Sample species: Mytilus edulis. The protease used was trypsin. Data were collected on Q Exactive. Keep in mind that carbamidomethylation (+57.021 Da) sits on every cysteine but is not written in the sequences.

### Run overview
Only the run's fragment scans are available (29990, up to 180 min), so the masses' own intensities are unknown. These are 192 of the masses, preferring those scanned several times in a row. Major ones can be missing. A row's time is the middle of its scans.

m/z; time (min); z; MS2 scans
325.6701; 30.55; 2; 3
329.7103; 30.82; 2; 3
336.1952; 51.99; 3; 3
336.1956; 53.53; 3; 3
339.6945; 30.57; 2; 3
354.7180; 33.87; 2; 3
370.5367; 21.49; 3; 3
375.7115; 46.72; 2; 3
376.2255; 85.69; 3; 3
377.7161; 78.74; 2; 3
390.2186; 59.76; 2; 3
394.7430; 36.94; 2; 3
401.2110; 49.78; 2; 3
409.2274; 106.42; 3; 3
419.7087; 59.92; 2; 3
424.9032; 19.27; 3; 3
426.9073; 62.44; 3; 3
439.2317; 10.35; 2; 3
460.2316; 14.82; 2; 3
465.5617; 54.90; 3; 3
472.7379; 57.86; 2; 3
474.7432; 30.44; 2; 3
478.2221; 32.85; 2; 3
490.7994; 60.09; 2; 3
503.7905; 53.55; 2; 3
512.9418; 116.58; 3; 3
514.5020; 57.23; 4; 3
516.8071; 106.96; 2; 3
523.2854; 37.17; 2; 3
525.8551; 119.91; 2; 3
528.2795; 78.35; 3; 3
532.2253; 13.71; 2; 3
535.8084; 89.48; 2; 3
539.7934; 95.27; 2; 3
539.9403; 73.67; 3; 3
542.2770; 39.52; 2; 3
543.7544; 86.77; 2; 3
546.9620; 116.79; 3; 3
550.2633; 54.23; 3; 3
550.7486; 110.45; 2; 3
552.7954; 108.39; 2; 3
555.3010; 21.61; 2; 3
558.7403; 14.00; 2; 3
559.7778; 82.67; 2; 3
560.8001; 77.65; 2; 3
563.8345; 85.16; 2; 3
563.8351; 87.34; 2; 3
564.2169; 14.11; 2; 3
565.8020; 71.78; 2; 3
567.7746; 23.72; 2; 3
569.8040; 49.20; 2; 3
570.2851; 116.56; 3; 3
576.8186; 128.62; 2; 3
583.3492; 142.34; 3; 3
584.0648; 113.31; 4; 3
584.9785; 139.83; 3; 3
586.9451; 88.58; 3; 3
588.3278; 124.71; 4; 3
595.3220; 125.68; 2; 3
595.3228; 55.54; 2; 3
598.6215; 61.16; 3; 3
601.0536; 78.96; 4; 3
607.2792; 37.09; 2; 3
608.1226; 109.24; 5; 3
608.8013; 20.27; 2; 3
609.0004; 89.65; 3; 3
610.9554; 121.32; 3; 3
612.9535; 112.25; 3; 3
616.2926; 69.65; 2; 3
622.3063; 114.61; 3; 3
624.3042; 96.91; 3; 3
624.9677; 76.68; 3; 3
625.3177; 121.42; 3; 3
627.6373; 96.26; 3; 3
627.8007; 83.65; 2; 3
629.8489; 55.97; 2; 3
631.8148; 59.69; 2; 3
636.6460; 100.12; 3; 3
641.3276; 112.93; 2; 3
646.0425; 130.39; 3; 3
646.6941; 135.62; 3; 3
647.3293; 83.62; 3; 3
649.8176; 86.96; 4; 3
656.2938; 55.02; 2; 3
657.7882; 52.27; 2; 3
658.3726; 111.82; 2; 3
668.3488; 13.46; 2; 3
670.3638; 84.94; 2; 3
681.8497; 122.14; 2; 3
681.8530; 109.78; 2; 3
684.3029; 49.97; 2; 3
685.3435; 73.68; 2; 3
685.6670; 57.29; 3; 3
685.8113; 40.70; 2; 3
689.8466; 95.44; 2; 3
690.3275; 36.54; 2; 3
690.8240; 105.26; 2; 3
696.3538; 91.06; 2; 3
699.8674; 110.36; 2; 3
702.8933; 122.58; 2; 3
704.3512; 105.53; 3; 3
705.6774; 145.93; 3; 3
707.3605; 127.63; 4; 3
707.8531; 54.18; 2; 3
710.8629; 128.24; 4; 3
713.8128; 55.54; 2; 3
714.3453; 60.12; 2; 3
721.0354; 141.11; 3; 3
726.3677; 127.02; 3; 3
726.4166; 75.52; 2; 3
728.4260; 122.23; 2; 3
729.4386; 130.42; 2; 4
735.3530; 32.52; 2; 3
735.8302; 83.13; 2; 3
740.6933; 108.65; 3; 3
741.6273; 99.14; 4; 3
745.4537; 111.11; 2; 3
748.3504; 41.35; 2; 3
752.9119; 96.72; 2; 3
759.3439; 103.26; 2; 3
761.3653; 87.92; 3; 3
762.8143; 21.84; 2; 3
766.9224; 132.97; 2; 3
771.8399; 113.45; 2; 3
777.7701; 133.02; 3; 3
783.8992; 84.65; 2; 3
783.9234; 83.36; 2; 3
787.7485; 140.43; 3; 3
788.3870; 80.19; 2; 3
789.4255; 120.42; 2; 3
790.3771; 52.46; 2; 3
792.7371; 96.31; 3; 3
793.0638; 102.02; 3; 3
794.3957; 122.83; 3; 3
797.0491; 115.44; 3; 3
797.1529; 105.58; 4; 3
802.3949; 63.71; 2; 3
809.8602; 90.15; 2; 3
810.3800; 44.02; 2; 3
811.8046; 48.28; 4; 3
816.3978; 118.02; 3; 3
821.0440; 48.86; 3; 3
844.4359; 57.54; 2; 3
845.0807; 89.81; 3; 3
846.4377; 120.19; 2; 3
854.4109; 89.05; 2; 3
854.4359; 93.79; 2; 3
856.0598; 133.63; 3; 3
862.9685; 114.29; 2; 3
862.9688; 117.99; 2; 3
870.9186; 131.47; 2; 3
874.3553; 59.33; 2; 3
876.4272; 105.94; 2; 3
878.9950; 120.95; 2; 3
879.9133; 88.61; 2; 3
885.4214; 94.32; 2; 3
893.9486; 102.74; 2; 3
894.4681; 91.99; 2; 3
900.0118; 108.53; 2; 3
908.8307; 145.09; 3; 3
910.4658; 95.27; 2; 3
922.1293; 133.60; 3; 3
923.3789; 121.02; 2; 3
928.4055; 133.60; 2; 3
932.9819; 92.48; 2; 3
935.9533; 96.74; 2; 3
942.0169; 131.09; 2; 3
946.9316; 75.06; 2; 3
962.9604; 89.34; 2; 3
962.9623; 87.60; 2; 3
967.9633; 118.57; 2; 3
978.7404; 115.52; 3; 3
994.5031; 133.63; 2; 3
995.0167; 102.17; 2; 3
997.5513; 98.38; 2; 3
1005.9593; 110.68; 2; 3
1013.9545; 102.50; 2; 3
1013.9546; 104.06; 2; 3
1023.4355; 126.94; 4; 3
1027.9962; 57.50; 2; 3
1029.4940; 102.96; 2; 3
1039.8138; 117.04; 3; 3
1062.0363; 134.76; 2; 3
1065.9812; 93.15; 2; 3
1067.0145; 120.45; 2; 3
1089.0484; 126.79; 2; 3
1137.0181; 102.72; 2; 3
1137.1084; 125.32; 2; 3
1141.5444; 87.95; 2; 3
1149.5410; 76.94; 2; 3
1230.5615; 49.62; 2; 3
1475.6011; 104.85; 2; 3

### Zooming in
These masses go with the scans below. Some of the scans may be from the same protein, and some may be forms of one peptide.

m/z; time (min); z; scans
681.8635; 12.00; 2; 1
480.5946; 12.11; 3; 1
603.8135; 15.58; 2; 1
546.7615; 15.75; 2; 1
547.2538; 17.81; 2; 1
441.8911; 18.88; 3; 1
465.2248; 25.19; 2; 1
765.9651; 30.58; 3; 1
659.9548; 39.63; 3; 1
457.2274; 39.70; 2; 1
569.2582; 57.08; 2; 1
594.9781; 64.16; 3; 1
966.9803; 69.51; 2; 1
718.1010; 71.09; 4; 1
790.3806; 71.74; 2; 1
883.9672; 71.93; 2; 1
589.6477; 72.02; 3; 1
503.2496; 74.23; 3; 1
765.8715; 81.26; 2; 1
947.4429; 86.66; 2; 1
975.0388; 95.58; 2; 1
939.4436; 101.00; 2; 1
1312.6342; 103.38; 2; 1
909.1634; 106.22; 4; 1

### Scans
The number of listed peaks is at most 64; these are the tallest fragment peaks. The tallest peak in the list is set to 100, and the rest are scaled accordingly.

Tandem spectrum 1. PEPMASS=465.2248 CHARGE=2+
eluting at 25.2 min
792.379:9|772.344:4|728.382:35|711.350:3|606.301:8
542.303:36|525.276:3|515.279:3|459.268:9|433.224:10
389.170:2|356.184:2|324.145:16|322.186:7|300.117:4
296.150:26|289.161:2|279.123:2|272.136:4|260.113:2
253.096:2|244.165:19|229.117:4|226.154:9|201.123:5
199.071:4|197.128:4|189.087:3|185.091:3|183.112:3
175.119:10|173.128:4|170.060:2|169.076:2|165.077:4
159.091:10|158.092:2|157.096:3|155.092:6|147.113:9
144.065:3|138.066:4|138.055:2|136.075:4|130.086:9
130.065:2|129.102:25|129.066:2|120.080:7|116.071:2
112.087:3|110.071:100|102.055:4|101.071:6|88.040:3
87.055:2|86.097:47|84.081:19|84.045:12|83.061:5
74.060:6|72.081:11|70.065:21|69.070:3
Peptide call: HWM(ox)GLNR (confidence 0.99)
Annotated peaks: Imm-L/I 86.097, Imm-N 87.055, Imm-H 110.071, Imm-R-NH3 112.087, y1-NH3+ 158.092, Imm-W 159.091, y1+ 175.119, y2-NH3+ 272.136, y2+ 289.161, a2+ 296.150, b2+ 324.145, precursor-CH4SO++ 433.224, y4+ 459.268, y5-CH4SO+ 542.303, y5+ 606.301, y6-CH4SO+ 728.382, y6+ 792.379

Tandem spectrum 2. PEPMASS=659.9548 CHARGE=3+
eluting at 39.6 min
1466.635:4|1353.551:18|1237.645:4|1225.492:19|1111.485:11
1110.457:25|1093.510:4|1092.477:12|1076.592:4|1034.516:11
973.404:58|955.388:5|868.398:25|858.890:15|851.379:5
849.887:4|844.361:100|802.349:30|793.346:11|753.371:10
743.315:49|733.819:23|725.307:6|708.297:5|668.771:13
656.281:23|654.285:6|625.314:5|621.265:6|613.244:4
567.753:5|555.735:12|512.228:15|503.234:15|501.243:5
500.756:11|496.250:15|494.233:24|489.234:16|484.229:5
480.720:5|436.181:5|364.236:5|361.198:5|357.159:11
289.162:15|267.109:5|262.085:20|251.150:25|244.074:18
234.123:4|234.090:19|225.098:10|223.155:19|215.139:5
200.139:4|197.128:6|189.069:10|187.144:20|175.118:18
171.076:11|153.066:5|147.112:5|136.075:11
Peptide call: CTIHLQDHETSCSAYR (confidence 0.99)
Annotated peaks: Imm-Y 136.075, y1+ 175.118, int(TI-CO) 187.144, int(TI-H2O) 197.128, int(TI) 215.139, int(IH-CO) 223.155, a2+ 234.090, b2-H2O+ 244.074, int(IH) 251.150, b2+ 262.085, int(HE) 267.109, b3-H2O+ 357.159, int(IHL) 364.236, int(HLQD) 494.233, y4+ 496.250, b8++ 503.234, b4+ 512.228, y9++ 555.735, b9++ 567.753, y10++ 613.244, b5+ 625.314, precursor-NH3+++ 654.285, y5+ 656.281, y11-NH3++ 668.771, y6-H2O+ 725.307, y12++ 733.819, y6+ 743.315, b6+ 753.371, y13-H2O++ 793.346, y13++ 802.349, y7+ 844.361, y14-H2O++ 849.887, b7-NH3+ 851.379, y14++ 858.890, b7+ 868.398, y8-H2O+ 955.388, y8+ 973.404, y9+ 1110.457, y10+ 1225.492, y11+ 1353.551, y12+ 1466.635

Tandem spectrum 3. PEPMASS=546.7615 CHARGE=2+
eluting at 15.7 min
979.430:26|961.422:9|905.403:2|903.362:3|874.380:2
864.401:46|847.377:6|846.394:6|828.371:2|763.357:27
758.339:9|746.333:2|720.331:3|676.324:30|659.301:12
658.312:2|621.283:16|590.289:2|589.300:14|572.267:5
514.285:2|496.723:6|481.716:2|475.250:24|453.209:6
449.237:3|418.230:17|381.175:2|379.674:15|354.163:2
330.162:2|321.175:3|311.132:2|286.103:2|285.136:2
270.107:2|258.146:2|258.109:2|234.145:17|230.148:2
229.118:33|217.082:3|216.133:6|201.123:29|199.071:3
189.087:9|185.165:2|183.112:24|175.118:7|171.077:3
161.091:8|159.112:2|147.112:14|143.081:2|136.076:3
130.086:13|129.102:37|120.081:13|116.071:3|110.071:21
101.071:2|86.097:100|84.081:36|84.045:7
Peptide call: LDTSSNGPSSK (confidence 0.99)
Annotated peaks: Imm-K-NH3 84.081, Imm-L/I 86.097, y1-H2O+ 129.102, y1-NH3+ 130.086, y1+ 147.112, int(TS-CO) 161.091, int(TS-H2O) 171.077, int(TS) 189.087, int(DT-H2O) 199.071, a2+ 201.123, y2-H2O+ 216.133, int(DT) 217.082, b2+ 229.118, y2+ 234.145, y3+ 321.175, b3+ 330.162, y4+ 418.230, y5+ 475.250, y6-NH3+ 572.267, y7-H2O+ 658.312, y7-NH3+ 659.301, y7+ 676.324, y8-NH3+ 746.333, y8+ 763.357, y9-H2O+ 846.394, y9-NH3+ 847.377, y9+ 864.401, y10-H2O+ 961.422, y10+ 979.430

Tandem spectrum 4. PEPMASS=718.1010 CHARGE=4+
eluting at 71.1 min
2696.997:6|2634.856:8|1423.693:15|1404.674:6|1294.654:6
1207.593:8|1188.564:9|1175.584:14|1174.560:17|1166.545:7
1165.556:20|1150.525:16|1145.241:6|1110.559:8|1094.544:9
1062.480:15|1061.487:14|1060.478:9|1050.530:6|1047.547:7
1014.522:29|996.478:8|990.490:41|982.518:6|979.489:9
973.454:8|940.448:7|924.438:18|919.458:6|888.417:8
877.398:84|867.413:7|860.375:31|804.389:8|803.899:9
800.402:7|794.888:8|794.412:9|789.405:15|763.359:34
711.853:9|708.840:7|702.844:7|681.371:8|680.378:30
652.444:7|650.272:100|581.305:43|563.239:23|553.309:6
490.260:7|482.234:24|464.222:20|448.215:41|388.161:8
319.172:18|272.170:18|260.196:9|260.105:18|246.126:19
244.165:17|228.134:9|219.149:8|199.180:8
Peptide call: VSHSAVVNGQADKEPSLCINLSDEGSR (confidence 0.99)
Annotated peaks: int(IN) 228.134, y3+ 319.172, y4+ 448.215, b5-H2O+ 464.222, b5+ 482.234, b10++ 490.260, a6+ 553.309, y5+ 563.239, b6+ 581.305, y6+ 650.272, b7+ 680.378, b14-H2O++ 702.844, b14++ 711.853, y7+ 763.359, b8+ 794.412, b16-H2O++ 794.888, b16++ 803.899, y8-NH3+ 860.375, y8+ 877.398, b18++ 940.448, y9-NH3+ 973.454, b10+ 979.489, y9+ 990.490, b11+ 1050.530, b21++ 1110.559, y10+ 1150.525, b12+ 1165.556, b14-H2O+ 1404.674

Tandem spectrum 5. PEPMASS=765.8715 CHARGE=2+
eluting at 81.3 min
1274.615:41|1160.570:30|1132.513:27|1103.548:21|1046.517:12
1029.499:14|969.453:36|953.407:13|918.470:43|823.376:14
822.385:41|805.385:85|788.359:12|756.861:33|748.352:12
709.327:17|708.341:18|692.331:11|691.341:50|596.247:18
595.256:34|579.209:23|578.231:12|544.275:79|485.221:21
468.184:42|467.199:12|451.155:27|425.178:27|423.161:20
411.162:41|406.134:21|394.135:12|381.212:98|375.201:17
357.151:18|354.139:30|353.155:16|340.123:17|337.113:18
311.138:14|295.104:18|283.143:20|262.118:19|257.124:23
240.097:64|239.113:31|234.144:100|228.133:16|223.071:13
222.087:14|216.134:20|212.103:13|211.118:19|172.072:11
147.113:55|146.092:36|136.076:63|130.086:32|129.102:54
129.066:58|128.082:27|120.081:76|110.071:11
Peptide call: QQNGGQINFYFSK (confidence 0.99)
Annotated peaks: Imm-F 120.081, y1-H2O+ 129.102, y1-NH3+ 130.086, Imm-Y 136.076, y1+ 147.113, int(NG) 172.072, y2-H2O+ 216.134, int(IN) 228.133, y2+ 234.144, b2-H2O+ 239.113, b2-NH3+ 240.097, b2+ 257.124, int(NF) 262.118, int(FY-CO) 283.143, int(FY) 311.138, b3-H2O+ 353.155, b3-NH3+ 354.139, int(QNGG) 357.151, int(INF) 375.201, y3+ 381.212, b4-NH3+ 411.162, int(NFY) 425.178, b5-H2O+ 467.199, b5-NH3+ 468.184, y4+ 544.275, b6-H2O+ 595.256, y5+ 691.341, b7-H2O+ 708.341, b7-NH3+ 709.327, precursor-H2O++ 756.861, y6-NH3+ 788.359, y6+ 805.385, b8-H2O+ 822.385, y7+ 918.470, b9-H2O+ 969.453, y8-NH3+ 1029.499, y9+ 1103.548, b10-H2O+ 1132.513, y10+ 1160.570, y11+ 1274.615

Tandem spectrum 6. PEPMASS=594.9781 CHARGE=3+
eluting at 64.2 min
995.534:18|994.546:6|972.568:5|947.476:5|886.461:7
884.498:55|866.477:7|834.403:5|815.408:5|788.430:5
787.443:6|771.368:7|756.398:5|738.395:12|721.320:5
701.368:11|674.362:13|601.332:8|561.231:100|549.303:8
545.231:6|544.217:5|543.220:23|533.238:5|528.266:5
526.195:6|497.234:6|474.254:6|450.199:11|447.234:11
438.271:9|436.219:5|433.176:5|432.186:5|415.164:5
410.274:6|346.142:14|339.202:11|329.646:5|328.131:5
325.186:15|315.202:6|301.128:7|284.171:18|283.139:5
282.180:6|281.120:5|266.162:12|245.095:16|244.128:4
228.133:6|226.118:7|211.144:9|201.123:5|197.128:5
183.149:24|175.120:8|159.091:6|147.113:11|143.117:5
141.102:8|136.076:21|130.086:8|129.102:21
Peptide call: PM(ox)TSQPLQPINLYHK (confidence 0.98)
Annotated peaks: y1-H2O+ 129.102, y1-NH3+ 130.086, Imm-Y 136.076, y1+ 147.113, int(PL-CO) 183.149, int(PL) 211.144, int(QP) 226.118, int(IN) 228.133, b2+ 245.095, y2-H2O+ 266.162, y2+ 284.171, int(YH) 301.128, int(PIN) 325.186, b3-H2O+ 328.131, int(QPL) 339.202, b3+ 346.142, b4-H2O+ 415.164, b4+ 433.176, int(PINL) 438.271, y3+ 447.234, b5-CH4SO+ 497.234, a5+ 533.238, b5-H2O+ 543.220, b5+ 561.231, int(PINLY) 601.332, y5+ 674.362, int(PINLYH) 738.395, b7+ 771.368, y6+ 787.443, y7+ 884.498, y8-NH3+ 995.534

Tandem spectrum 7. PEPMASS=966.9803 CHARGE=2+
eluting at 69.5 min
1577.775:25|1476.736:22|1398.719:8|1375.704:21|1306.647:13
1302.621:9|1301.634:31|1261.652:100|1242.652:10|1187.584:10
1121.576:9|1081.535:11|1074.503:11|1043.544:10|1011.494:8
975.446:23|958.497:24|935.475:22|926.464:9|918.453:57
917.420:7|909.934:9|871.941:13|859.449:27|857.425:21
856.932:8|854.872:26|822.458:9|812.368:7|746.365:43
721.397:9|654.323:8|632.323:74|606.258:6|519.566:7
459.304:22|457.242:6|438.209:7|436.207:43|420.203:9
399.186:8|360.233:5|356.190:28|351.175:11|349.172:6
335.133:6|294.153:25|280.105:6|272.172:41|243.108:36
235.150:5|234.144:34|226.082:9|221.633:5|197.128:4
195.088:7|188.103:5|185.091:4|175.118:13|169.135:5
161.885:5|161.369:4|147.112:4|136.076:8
Peptide call: VGHGSLNM(ox)YVLNPVSDSK (confidence 0.99)
Annotated peaks: Imm-Y 136.076, y1+ 147.112, y2+ 234.144, y2+ 13C 235.150, b3+ 294.153, y3+ 349.172, b4+ 351.175, int(PVSD) 399.186, b5-H2O+ 420.203, y4+ 436.207, b5+ 438.209, y6+ 632.323, y7+ 746.365, b8+ 812.368, y8+ 859.449, b9+ 975.446, b10+ 1074.503, y10+ 1121.576, b11+ 1187.584, b12+ 1301.634

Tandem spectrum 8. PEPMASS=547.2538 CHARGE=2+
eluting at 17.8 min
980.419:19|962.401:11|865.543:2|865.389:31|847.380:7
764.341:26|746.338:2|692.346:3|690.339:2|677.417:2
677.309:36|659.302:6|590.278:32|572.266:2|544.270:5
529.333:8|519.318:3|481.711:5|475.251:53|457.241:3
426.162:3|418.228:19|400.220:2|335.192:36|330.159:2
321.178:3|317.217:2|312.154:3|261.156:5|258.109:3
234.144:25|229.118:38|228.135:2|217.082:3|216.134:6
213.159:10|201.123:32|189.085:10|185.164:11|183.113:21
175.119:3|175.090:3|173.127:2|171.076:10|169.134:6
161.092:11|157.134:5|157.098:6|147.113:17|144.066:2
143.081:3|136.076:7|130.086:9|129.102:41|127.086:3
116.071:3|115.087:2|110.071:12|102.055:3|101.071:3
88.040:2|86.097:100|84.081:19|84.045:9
Against scan 3, this peptide measures about 0.98 Da heavier. The peaks in common include scan 3's b2+, y1+, y2+, y3+, y4+ and y5+. Shifted by that mass: that scan's y7+ to 677.309, y8+ to 764.341, y9+ to 865.389, y10+ to 980.419.
Peptide call: LDTSSN(deam)GPSSK (confidence 0.99)
Annotated peaks: Imm-K-NH3 84.081, Imm-L/I 86.097, Imm-D 88.040, y1-H2O+ 129.102, y1-NH3+ 130.086, y1+ 147.113, int(TS-CO) 161.092, int(TS-H2O) 171.076, int(TS) 189.085, a2+ 201.123, y2-H2O+ 216.134, int(DT) 217.082, b2+ 229.118, y2+ 234.144, b3-H2O+ 312.154, y3+ 321.178, y4-H2O+ 400.220, y4+ 418.228, y5-H2O+ 457.241, y5+ 475.251, y10-H2O++ 481.711, y6-H2O+ 572.266, y6+ 590.278, y7-H2O+ 659.302, y7+ 677.309, y8-H2O+ 746.338, y8+ 764.341, y9-H2O+ 847.380, y9+ 865.389, y10-H2O+ 962.401, y10+ 980.419

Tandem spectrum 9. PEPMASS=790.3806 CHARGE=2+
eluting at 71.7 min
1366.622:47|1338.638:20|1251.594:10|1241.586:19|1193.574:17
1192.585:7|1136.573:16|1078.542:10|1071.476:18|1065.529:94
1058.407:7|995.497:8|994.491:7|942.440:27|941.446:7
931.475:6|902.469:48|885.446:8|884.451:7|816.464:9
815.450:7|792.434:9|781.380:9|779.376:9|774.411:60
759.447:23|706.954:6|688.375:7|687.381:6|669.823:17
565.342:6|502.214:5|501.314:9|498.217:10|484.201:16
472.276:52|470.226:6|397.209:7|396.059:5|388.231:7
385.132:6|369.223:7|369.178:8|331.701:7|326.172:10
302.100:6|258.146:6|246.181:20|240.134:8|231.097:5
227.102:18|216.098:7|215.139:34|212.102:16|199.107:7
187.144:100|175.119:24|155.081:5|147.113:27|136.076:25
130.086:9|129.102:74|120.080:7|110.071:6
Peptide call: EEKDFDLTEPEVK as its M+1 isotope (confidence 0.98)
Annotated peaks: Imm-F 120.080, y1-H2O+ 129.102, y1-NH3+ 130.086, y1+ 147.113, a2+ 231.097, y2+ 246.181, b3-H2O+ 369.178, y4+ 472.276, b4-H2O+ 484.201, b4+ 502.214, y7+ 815.450

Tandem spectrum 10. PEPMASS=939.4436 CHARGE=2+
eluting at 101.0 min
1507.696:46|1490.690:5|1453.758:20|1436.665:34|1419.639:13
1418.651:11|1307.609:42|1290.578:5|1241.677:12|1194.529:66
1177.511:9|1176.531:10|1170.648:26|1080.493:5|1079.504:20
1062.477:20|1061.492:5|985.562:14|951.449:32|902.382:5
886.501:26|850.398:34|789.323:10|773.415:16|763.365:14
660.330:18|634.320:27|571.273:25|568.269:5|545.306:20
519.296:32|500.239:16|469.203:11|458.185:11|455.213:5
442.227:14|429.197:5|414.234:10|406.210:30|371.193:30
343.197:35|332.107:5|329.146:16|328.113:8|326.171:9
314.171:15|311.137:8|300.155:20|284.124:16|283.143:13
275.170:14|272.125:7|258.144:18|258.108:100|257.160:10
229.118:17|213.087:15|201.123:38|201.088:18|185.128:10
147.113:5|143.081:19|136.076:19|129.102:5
Peptide call: AADIAELDQTSEDLMQK (confidence 0.99)
Annotated peaks: y1-H2O+ 129.102, b2+ 143.081, y1+ 147.113, int(IA) 185.128, int(AE) 201.088, int(DI-CO) 201.123, int(DI) 229.118, y2-H2O+ 257.160, b3+ 258.108, y2-NH3+ 258.144, y2+ 275.170, int(ADI) 300.155, int(IAE) 314.171, int(SED) 332.107, a4+ 343.197, b4+ 371.193, y3+ 406.210, a5+ 414.234, int(DIAE) 429.197, b5+ 442.227, y4+ 519.296, b6+ 571.273, y5+ 634.320, y6+ 763.365, y7+ 850.398, y8+ 951.449, y9-H2O+ 1061.492, y9-NH3+ 1062.477, y9+ 1079.504, y10-H2O+ 1176.531, y10-NH3+ 1177.511, y10+ 1194.529, y11-NH3+ 1290.578, y11+ 1307.609, y12-H2O+ 1418.651, y12-NH3+ 1419.639, y12+ 1436.665, y13+ 1507.696

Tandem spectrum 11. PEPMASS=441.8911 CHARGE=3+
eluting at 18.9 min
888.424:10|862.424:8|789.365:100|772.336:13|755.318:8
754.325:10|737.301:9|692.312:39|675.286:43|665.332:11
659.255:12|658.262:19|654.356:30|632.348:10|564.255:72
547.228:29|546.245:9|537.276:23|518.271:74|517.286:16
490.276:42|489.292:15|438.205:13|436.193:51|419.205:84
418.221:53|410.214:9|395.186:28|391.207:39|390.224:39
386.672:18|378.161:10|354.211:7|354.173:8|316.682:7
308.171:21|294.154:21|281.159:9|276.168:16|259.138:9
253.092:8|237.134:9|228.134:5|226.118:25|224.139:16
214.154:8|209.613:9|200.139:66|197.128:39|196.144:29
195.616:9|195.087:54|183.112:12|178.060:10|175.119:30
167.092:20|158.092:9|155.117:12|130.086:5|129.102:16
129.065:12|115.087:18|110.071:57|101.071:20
Peptide call: QLGHVPQQCTR (confidence 0.99)
Annotated peaks: a1+ 101.071, Imm-H 110.071, y1-NH3+ 158.092, int(GH-CO) 167.092, y1+ 175.119, int(GH) 195.087, int(VP) 197.128, b4-H2O++ 209.613, a2+ 214.154, b2-H2O+ 224.139, int(PQ) 226.118, int(HV) 237.134, y2-NH3+ 259.138, y2+ 276.168, b3-H2O+ 281.159, int(GHV) 294.154, b6-NH3++ 308.171, b6++ 316.682, y6-NH3++ 386.672, int(GHVP) 391.207, y6++ 395.186, b4-H2O+ 418.221, b4-NH3+ 419.205, y3+ 436.193, b5-H2O+ 517.286, b5-NH3+ 518.271, y4-H2O+ 546.245, y4-NH3+ 547.228, y4+ 564.255, b6+ 632.348, y5-NH3+ 675.286, y5+ 692.312, y6-NH3+ 772.336, y6+ 789.365, y7+ 888.424

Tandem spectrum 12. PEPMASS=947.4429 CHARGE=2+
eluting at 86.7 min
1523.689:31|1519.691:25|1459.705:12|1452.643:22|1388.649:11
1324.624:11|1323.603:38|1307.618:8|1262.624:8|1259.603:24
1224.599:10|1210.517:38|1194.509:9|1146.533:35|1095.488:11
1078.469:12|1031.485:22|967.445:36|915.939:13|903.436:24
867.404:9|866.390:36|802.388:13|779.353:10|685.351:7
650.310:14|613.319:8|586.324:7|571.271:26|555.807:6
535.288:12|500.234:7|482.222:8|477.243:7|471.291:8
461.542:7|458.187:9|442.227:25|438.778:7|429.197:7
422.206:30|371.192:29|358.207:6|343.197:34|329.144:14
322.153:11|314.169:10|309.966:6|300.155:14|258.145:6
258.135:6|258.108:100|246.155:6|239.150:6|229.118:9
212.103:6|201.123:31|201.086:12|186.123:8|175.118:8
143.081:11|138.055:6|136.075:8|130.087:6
Compared with scan 10, the neutral mass is about 16.00 Da heavier. Recurring here: scan 10's b2+, b3+, b4+, b5+ and b6+. Shifted by that mass: scan 10's y3+ to 422.206, y4+ to 535.288, y5+ to 650.310, y6+ to 779.353, y7+ to 866.390.
Peptide call: AADIAELDQTSEDLM(ox)QK (confidence 0.99)
Annotated peaks: y1-NH3+ 130.087, b2+ 143.081, int(AE) 201.086, int(DI-CO) 201.123, int(DI) 229.118, b3+ 258.108, y2-NH3+ 258.145, int(ADI) 300.155, int(IAE) 314.169, a4+ 343.197, y3-CH4SO+ 358.207, b4+ 371.192, y3+ 422.206, int(DIAE) 429.197, b5+ 442.227, y4-CH4SO+ 471.291, y4+ 535.288, b6+ 571.271, y5+ 650.310, y6+ 779.353, y7-CH4SO+ 802.388, y7+ 866.390, y15-H2O++ 867.404, y8-CH4SO+ 903.436, y8+ 967.445, y9-NH3+ 1078.469, y9+ 1095.488, y10+ 1210.517, y11-CH4SO+ 1259.603, y11+ 1323.603, y12-CH4SO+ 1388.649, y12+ 1452.643, y13+ 1523.689

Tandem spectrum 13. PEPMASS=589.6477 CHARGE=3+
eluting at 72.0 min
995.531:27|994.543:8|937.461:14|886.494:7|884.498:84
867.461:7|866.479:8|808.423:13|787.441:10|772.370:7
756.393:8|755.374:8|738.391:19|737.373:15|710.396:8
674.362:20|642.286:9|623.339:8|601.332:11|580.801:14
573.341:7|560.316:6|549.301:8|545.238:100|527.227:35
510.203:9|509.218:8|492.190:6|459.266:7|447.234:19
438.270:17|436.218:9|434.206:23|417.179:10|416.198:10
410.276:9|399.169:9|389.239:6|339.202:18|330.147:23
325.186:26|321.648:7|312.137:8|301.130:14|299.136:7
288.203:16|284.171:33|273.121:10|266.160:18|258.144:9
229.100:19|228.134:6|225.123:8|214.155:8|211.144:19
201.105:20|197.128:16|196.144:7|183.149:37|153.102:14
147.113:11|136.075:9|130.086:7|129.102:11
Relative to scan 6, the neutral mass is about 15.99 Da lighter. The peaks in common include that scan's y1+, y2+, y3+, y5+, y6+ and y7+. Moved by the same mass: scan 6's b2+ to 229.100, b3+ to 330.147, b4+ to 417.179, b5+ to 545.238, b7+ to 755.374.
Peptide call: PMTSQPLQPINLYHK (confidence 0.99)
Annotated peaks: y1-H2O+ 129.102, y1-NH3+ 130.086, Imm-Y 136.075, y1+ 147.113, int(PL-CO) 183.149, a2+ 201.105, int(PL) 211.144, int(IN) 228.134, b2+ 229.100, y2-H2O+ 266.160, y2+ 284.171, int(YH) 301.130, b3-H2O+ 312.137, int(PIN) 325.186, b3+ 330.147, int(QPL) 339.202, b4-H2O+ 399.169, b4+ 417.179, int(PINL) 438.270, y3+ 447.234, b5-H2O+ 527.227, b5+ 545.238, y4+ 560.316, int(PINLY) 601.332, b6+ 642.286, y5+ 674.362, y12-H2O++ 710.396, int(PINLYH) 738.391, b7+ 755.374, y6+ 787.441, y7+ 884.498, y8-NH3+ 995.531

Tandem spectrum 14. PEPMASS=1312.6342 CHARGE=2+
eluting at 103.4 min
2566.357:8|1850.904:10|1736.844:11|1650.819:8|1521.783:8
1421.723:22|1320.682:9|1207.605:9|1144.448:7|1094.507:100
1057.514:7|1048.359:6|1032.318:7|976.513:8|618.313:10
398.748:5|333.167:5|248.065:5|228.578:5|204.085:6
Peptide call: ETWDNKNSEVTLIPTYDNDTLR (confidence 0.90)
Annotated peaks: y5+ 618.313, y9+ 1094.507, y10+ 1207.605, y11+ 1320.682, y12+ 1421.723, y15+ 1736.844, y16+ 1850.904

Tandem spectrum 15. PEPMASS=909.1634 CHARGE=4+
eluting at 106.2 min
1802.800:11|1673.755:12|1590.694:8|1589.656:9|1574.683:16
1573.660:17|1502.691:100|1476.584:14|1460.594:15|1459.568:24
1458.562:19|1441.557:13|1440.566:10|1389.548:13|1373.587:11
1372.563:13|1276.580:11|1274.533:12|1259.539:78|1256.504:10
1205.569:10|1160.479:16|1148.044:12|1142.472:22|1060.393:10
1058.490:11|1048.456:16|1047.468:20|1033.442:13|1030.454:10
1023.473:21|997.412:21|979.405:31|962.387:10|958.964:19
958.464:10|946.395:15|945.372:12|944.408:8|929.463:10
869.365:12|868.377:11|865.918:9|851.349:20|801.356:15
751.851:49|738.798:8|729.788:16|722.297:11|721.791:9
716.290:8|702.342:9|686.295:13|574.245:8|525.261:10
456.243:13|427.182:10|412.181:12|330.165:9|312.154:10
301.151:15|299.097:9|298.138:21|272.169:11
Peptide call: ESLDGTHEQYNDSLEVSNIPEAFEKDETPDPK (confidence 0.99)
Annotated peaks: int(PEA) 298.138, int(VSN) 301.151, b3-H2O+ 312.154, b3+ 330.165, b4-H2O+ 427.182, y4+ 456.243, int(PEAFE) 574.245, int(PEAFEK) 702.342, b7-H2O+ 722.297, b13-H2O++ 729.788, b13++ 738.798, y13++ 751.851, y7+ 801.356, b8-H2O+ 851.349, b8+ 869.365, y8+ 929.463, b17-NH3++ 944.408, y17++ 958.464, y17++ 13C 958.964, b9-H2O+ 979.405, b9+ 997.412, y9+ 1058.490, b10-H2O+ 1142.472, b10+ 1160.479, y10+ 1205.569, b11-H2O+ 1256.504, b11+ 1274.533, y11+ 1276.580, b12+ 1389.548, b13-H2O+ 1458.562, b13-NH3+ 1459.568, b13+ 1476.584, y13+ 1502.691, b14+ 1589.656

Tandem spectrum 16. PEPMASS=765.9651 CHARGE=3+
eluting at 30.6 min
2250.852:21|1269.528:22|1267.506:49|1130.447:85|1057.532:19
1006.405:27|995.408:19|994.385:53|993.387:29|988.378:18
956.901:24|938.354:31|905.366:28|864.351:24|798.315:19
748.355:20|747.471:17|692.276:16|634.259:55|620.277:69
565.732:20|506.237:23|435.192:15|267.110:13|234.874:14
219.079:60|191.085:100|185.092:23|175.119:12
Peptide call: SMTTSQEM(ox)DHHEEDNAMER as its M+2 isotope (confidence 0.85)
Annotated peaks: y1+ 175.119, a2+ 191.085, b2+ 219.079, int(HE) 267.110, y4+ 506.237, y9++ 565.732, y5+ 620.277, y10++ 634.259, y7+ 864.351, y8+ 993.387, y8+ 13C 994.385, y9+ 1130.447, y10+ 1267.506

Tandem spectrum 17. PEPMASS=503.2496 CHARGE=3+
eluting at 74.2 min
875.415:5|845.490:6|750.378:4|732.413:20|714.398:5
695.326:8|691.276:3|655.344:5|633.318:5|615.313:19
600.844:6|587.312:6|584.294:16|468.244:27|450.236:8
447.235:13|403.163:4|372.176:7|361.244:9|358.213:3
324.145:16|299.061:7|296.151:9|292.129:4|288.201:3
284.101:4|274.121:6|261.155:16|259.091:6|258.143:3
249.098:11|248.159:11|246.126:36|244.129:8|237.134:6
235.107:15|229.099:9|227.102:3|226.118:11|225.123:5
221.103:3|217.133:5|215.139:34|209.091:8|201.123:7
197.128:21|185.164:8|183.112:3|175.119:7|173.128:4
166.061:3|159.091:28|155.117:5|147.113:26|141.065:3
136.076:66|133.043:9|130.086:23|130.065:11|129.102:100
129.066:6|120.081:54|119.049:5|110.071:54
Peptide call: ELKDFYQHWNK (confidence 0.99)
Annotated peaks: Imm-H 110.071, Imm-F 120.081, y1-H2O+ 129.102, y1-NH3+ 130.086, Imm-Y 136.076, y1+ 147.113, Imm-W 159.091, a2+ 215.139, b2-H2O+ 225.123, y2-NH3+ 244.129, y2+ 261.155, int(YQ) 292.129, int(HW-CO) 296.151, int(HW) 324.145, y3+ 447.235, b4-H2O+ 468.244, y4+ 584.294, b5-H2O+ 615.313, b5+ 633.318, y5-NH3+ 695.326, y6+ 875.415

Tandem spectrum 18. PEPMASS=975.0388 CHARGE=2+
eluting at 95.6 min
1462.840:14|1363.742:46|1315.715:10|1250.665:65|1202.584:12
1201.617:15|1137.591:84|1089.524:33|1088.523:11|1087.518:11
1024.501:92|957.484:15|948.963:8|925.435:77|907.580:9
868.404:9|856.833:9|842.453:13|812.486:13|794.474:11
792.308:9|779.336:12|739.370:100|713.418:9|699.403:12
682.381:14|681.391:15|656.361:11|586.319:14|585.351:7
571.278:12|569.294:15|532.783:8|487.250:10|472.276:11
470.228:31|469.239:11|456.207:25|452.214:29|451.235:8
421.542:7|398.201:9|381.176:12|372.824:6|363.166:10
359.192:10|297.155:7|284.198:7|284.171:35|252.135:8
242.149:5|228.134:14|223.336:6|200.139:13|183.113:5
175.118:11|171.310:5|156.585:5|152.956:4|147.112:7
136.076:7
Peptide call: QVSTAVLLIVGEPATADHK (confidence 0.98)
Annotated peaks: y1+ 147.112, a2+ 200.139, b2+ 228.134, y2+ 284.171, int(AVL) 284.198, b3-H2O+ 297.155, int(VSTA) 359.192, b4-H2O+ 398.201, int(PATAD) 456.207, b5-H2O+ 469.239, y4+ 470.228, b5+ 487.250, y11++ 569.294, y5+ 571.278, b6+ 586.319, b7-H2O+ 681.391, y13++ 682.381, b7+ 699.403, y7+ 739.370, b8-H2O+ 794.474, b8+ 812.486, y8+ 868.404, y9+ 925.435, y10+ 1024.501, y11+ 1137.591, y12+ 1250.665, y13+ 1363.742, y14+ 1462.840

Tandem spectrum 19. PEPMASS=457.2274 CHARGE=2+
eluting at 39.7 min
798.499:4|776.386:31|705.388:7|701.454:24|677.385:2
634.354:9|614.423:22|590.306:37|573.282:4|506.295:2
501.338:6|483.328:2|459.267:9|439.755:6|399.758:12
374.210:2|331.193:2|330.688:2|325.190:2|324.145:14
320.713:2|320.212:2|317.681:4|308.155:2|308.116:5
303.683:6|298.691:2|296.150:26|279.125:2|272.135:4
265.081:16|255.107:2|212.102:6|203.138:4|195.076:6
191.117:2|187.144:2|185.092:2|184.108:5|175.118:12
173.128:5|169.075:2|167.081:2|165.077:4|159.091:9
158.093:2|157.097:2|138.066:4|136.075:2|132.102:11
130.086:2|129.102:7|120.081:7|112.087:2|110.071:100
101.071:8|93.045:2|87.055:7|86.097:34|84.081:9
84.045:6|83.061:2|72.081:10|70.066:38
Compared with scan 1, the neutral mass is about 15.99 Da lighter. Shared peaks include scan 1's b2+, y1+ and y4+. Shifted by that mass: that scan's y5+ to 590.306, y6+ to 776.386.
Peptide call: HWMGLNR (confidence 0.99)
Annotated peaks: Imm-L/I 86.097, Imm-N 87.055, Imm-H 110.071, Imm-R-NH3 112.087, y1-NH3+ 158.093, Imm-W 159.091, y1+ 175.118, y2-NH3+ 272.135, a2+ 296.150, b2+ 324.145, y4+ 459.267, y5-NH3+ 573.282, y5+ 590.306, y6+ 776.386

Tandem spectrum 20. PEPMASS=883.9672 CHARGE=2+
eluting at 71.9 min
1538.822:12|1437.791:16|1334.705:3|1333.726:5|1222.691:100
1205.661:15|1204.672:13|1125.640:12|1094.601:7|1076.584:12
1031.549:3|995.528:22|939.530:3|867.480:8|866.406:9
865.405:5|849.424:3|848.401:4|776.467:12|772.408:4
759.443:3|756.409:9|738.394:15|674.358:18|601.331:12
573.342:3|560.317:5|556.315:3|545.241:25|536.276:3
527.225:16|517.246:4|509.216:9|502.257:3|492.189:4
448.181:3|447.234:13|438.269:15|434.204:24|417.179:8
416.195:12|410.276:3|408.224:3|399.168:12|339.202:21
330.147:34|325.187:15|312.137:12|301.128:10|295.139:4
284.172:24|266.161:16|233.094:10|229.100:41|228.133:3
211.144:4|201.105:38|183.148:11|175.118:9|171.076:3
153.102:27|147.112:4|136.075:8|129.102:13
The same neutral mass as scan 13, at another charge and at about the same time. Shared peaks include scan 13's b3+, b4+, b5+, y1+, y2+, y3+, y4+ and y5+.
Peptide call: PMTSQPLQPINLYHK (confidence 0.99)
Annotated peaks: y1-H2O+ 129.102, Imm-Y 136.075, y1+ 147.112, int(PL-CO) 183.148, a2+ 201.105, int(PL) 211.144, int(IN) 228.133, b2+ 229.100, int(MT) 233.094, y2-H2O+ 266.161, y2+ 284.172, int(YH) 301.128, b3-H2O+ 312.137, int(PIN) 325.187, b3+ 330.147, int(QPL) 339.202, b4-H2O+ 399.168, b4+ 417.179, int(PINL) 438.269, y3+ 447.234, a5+ 517.246, b5-H2O+ 527.225, b5+ 545.241, y4+ 560.317, int(PINLY) 601.331, y5+ 674.358, int(PINLYH) 738.394, b8-NH3+ 866.406, y8-NH3+ 995.528, y9+ 1125.640, y10-NH3+ 1205.661, y10+ 1222.691, y11-NH3+ 1333.726, y12+ 1437.791, y13+ 1538.822

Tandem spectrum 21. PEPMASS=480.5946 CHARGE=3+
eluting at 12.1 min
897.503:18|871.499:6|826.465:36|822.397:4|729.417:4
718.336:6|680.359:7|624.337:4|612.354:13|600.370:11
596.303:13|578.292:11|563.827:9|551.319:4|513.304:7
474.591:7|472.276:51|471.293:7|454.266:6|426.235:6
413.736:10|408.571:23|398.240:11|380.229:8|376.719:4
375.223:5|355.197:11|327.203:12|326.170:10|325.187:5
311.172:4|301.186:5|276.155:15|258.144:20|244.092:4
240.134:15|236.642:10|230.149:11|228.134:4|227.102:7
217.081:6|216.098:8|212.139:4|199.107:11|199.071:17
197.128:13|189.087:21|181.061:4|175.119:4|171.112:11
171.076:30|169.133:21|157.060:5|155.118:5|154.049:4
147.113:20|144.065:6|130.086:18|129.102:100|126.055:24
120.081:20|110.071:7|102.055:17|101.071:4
Peptide call: ESPTKAPEKPVEK (confidence 0.99)
Annotated peaks: a1+ 102.055, y1-H2O+ 129.102, y1-NH3+ 130.086, y1+ 147.113, int(PV-CO) 169.133, int(PT-CO) 171.112, a2+ 189.087, int(PV) 197.128, b2-H2O+ 199.071, int(PT) 199.107, int(TK-H2O) 212.139, b2+ 217.081, int(PE) 227.102, int(TK) 230.149, y4++ 236.642, y2-H2O+ 258.144, y2+ 276.155, int(TKA) 301.186, int(PVE) 326.170, int(PTK) 327.203, int(PEK) 355.197, y3+ 375.223, int(PTKA) 398.240, y11+++ 408.571, y7++ 413.736, int(KAPE) 426.235, y4-H2O+ 454.266, y4+ 472.276, precursor-H2O+++ 474.591, y9++ 513.304, int(PEKPV) 551.319, y10++ 563.827, b6-H2O+ 596.303, y5+ 600.370, y11++ 612.354, int(PTKAPE) 624.337, int(PEKPVE) 680.359, y6+ 729.417, b8-H2O+ 822.397, y7+ 826.465, y8+ 897.503

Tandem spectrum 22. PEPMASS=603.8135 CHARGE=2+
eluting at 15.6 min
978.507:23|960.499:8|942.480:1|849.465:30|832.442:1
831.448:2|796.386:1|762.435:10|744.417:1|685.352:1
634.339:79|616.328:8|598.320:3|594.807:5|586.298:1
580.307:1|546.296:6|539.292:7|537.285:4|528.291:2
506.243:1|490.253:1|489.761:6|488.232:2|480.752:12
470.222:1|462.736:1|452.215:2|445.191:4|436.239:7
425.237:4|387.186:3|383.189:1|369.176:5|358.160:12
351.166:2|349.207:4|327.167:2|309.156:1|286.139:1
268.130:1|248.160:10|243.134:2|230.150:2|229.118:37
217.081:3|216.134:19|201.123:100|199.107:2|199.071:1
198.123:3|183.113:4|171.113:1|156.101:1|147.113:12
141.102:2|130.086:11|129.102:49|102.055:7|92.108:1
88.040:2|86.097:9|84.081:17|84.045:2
Peptide call: DLESKPTSTTK (confidence 0.99)
Annotated peaks: Imm-E-H2O 84.045, Imm-K-NH3 84.081, Imm-L/I 86.097, a1+ 88.040, Imm-E 102.055, y1-H2O+ 129.102, y1-NH3+ 130.086, y1+ 147.113, int(PT-CO) 171.113, int(SK-H2O) 198.123, int(ES-H2O) 199.071, int(PT) 199.107, a2+ 201.123, int(SK) 216.134, int(ES) 217.081, b2+ 229.118, y2-H2O+ 230.150, int(LE) 243.134, y2+ 248.160, int(PTS-H2O) 268.130, int(PTS) 286.139, y6-NH3++ 309.156, y3+ 349.207, b3+ 358.160, int(PTST) 387.186, y8++ 425.237, y4+ 436.239, b4+ 445.191, y9-H2O++ 480.752, int(PTSTT) 488.232, y9++ 489.761, y5+ 537.285, y10++ 546.296, precursor-H2O++ 594.807, y6-H2O+ 616.328, y6+ 634.339, y7-H2O+ 744.417, y7+ 762.435, y8-H2O+ 831.448, y8-NH3+ 832.442, y8+ 849.465, y9-H2O+ 960.499, y9+ 978.507

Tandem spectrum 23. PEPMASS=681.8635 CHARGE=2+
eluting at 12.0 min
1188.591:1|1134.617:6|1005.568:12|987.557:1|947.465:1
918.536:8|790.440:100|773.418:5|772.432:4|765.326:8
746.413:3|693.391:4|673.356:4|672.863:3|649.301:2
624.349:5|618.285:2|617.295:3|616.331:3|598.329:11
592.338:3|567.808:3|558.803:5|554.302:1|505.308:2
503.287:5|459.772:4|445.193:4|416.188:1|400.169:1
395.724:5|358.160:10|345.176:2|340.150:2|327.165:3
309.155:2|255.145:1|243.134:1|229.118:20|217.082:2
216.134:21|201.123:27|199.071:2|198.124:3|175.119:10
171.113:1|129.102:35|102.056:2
Relative to scan 22, the neutral mass is about 156.10 Da heavier. Recurring here: scan 22's b2+, b3+ and b4+. Moved by the same mass: scan 22's y3+ to 505.308 (y4+ here), y4+ to 592.338 (y5+ here), y5+ to 693.391 (y6+ here), y6+ to 790.440 (y7+ here), y7+ to 918.536 (y8+ here).
Peptide call: DLESKPTSTTKR (confidence 0.99)
Annotated peaks: Imm-E 102.056, y1+ 175.119, int(SK-H2O) 198.124, int(ES-H2O) 199.071, a2+ 201.123, int(SK) 216.134, int(ES) 217.082, b2+ 229.118, int(LE) 243.134, int(ESK-H2O) 327.165, b3-H2O+ 340.150, int(ESK) 345.176, b3+ 358.160, y7++ 395.724, b4+ 445.193, y8++ 459.772, y9++ 503.287, y4+ 505.308, y10-H2O++ 558.803, y10++ 567.808, y5+ 592.338, int(PTSTTK) 616.331, y11++ 624.349, precursor-H2O++ 672.863, precursor-NH3++ 673.356, y6+ 693.391, y7-H2O+ 772.432, y7-NH3+ 773.418, y7+ 790.440, y8+ 918.536, y9-H2O+ 987.557, y9+ 1005.568, y10+ 1134.617

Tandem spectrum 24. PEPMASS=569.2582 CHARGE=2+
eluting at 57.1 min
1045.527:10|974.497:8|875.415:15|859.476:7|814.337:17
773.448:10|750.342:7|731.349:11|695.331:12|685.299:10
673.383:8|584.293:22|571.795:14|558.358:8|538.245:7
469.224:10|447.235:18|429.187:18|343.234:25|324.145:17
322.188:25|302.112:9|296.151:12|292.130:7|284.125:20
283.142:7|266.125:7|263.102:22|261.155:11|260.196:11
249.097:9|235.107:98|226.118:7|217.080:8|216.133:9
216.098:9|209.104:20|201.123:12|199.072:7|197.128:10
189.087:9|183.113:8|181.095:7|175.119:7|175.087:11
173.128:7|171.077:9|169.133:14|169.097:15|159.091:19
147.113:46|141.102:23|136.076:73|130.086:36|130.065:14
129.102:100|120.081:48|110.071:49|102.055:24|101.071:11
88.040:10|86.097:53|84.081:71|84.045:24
Against scan 17, this peptide measures about 370.23 Da lighter. Shared peaks include that scan's y1+, y2+, y3+, y4+ and y6+.
Peptide call: DFYQHWNK (confidence 0.99)
Annotated peaks: Imm-Q-NH3 84.045, Imm-K-NH3 84.081, a1+ 88.040, Imm-Q 101.071, Imm-H 110.071, Imm-F 120.081, y1-H2O+ 129.102, y1-NH3+ 130.086, Imm-Y 136.076, y1+ 147.113, Imm-W 159.091, a2+ 235.107, y2+ 261.155, b2+ 263.102, int(YQH) 429.187, y3+ 447.235, y4+ 584.293, y5-NH3+ 695.331, y6+ 875.415

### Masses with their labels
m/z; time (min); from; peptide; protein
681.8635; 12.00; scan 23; DLESKPTSTTKR; Microtubule-associated protein futsch,Electromotor neuron-associated protein 2 (A0A8S3TQ29)
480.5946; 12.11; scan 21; ESPTKAPEKPVEK; Microtubule-associated protein futsch,Electromotor neuron-associated protein 2 (A0A8S3TQ29)
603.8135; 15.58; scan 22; DLESKPTSTTK; Microtubule-associated protein futsch,Electromotor neuron-associated protein 2 (A0A8S3TQ29)
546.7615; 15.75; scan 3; LDTSSNGPSSK; Microtubule-associated protein futsch,Electromotor neuron-associated protein 2 (A0A8S3TQ29)
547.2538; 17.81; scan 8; LDTSSN(deam)GPSSK; Microtubule-associated protein futsch,Electromotor neuron-associated protein 2 (A0A8S3TQ29)
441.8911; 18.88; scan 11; QLGHVPQQCTR; Microtubule-associated protein futsch,Electromotor neuron-associated protein 2 (A0A8S3TQ29)
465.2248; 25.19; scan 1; HWM(ox)GLNR; Microtubule-associated protein futsch,Electromotor neuron-associated protein 2 (A0A8S3TQ29)
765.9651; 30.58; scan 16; SMTTSQEM(ox)DHHEEDNAMER as its M+2 isotope; Microtubule-associated protein futsch,Electromotor neuron-associated protein 2 (A0A8S3TQ29)
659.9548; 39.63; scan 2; CTIHLQDHETSCSAYR; Microtubule-associated protein futsch,Electromotor neuron-associated protein 2 (A0A8S3TQ29)
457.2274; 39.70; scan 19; HWMGLNR; Microtubule-associated protein futsch,Electromotor neuron-associated protein 2 (A0A8S3TQ29)
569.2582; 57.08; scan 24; DFYQHWNK; Microtubule-associated protein futsch,Electromotor neuron-associated protein 2 (A0A8S3TQ29)
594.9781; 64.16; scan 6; PM(ox)TSQPLQPINLYHK; Microtubule-associated protein futsch,Electromotor neuron-associated protein 2 (A0A8S3TQ29)
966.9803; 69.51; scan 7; VGHGSLNM(ox)YVLNPVSDSK; Microtubule-associated protein futsch,Electromotor neuron-associated protein 2 (A0A8S3TQ29)
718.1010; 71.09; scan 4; VSHSAVVNGQADKEPSLCINLSDEGSR; Microtubule-associated protein futsch,Electromotor neuron-associated protein 2 (A0A8S3TQ29)
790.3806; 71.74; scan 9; EEKDFDLTEPEVK as its M+1 isotope; Microtubule-associated protein futsch,Electromotor neuron-associated protein 2 (A0A8S3TQ29)
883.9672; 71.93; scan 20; PMTSQPLQPINLYHK; Microtubule-associated protein futsch,Electromotor neuron-associated protein 2 (A0A8S3TQ29)
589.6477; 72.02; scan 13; PMTSQPLQPINLYHK; Microtubule-associated protein futsch,Electromotor neuron-associated protein 2 (A0A8S3TQ29)
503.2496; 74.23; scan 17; ELKDFYQHWNK; Microtubule-associated protein futsch,Electromotor neuron-associated protein 2 (A0A8S3TQ29)
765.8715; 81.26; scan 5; QQNGGQINFYFSK; Microtubule-associated protein futsch,Electromotor neuron-associated protein 2 (A0A8S3TQ29)
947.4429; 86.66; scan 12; AADIAELDQTSEDLM(ox)QK; Microtubule-associated protein futsch,Electromotor neuron-associated protein 2 (A0A8S3TQ29)
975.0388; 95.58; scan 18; QVSTAVLLIVGEPATADHK; Microtubule-associated protein futsch,Electromotor neuron-associated protein 2 (A0A8S3TQ29)
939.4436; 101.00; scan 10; AADIAELDQTSEDLMQK; Microtubule-associated protein futsch,Electromotor neuron-associated protein 2 (A0A8S3TQ29)
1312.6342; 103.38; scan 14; ETWDNKNSEVTLIPTYDNDTLR; Microtubule-associated protein futsch,Electromotor neuron-associated protein 2 (A0A8S3TQ29)
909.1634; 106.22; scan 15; ESLDGTHEQYNDSLEVSNIPEAFEKDETPDPK; Microtubule-associated protein futsch,Electromotor neuron-associated protein 2 (A0A8S3TQ29)

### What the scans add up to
- Scans 1, 2, 3, 4, 5, 6, 7, 8, 9, 10, 11, 12, 13, 14, 15, 16, 17, 18, 19, 20, 21, 22, 23 and 24: 19 peptides of Microtubule-associated protein futsch,Electromotor neuron-associated protein 2 (MEDL_48354, A0A8S3TQ29). These scans cover residues 17-35, 157-169, 325-351, 358-412, 482-493, 565-577, 857-892, 970-982, 1043-1074, 1241-1251, 1350-1378 and 1395-1410 of its 1413 residues.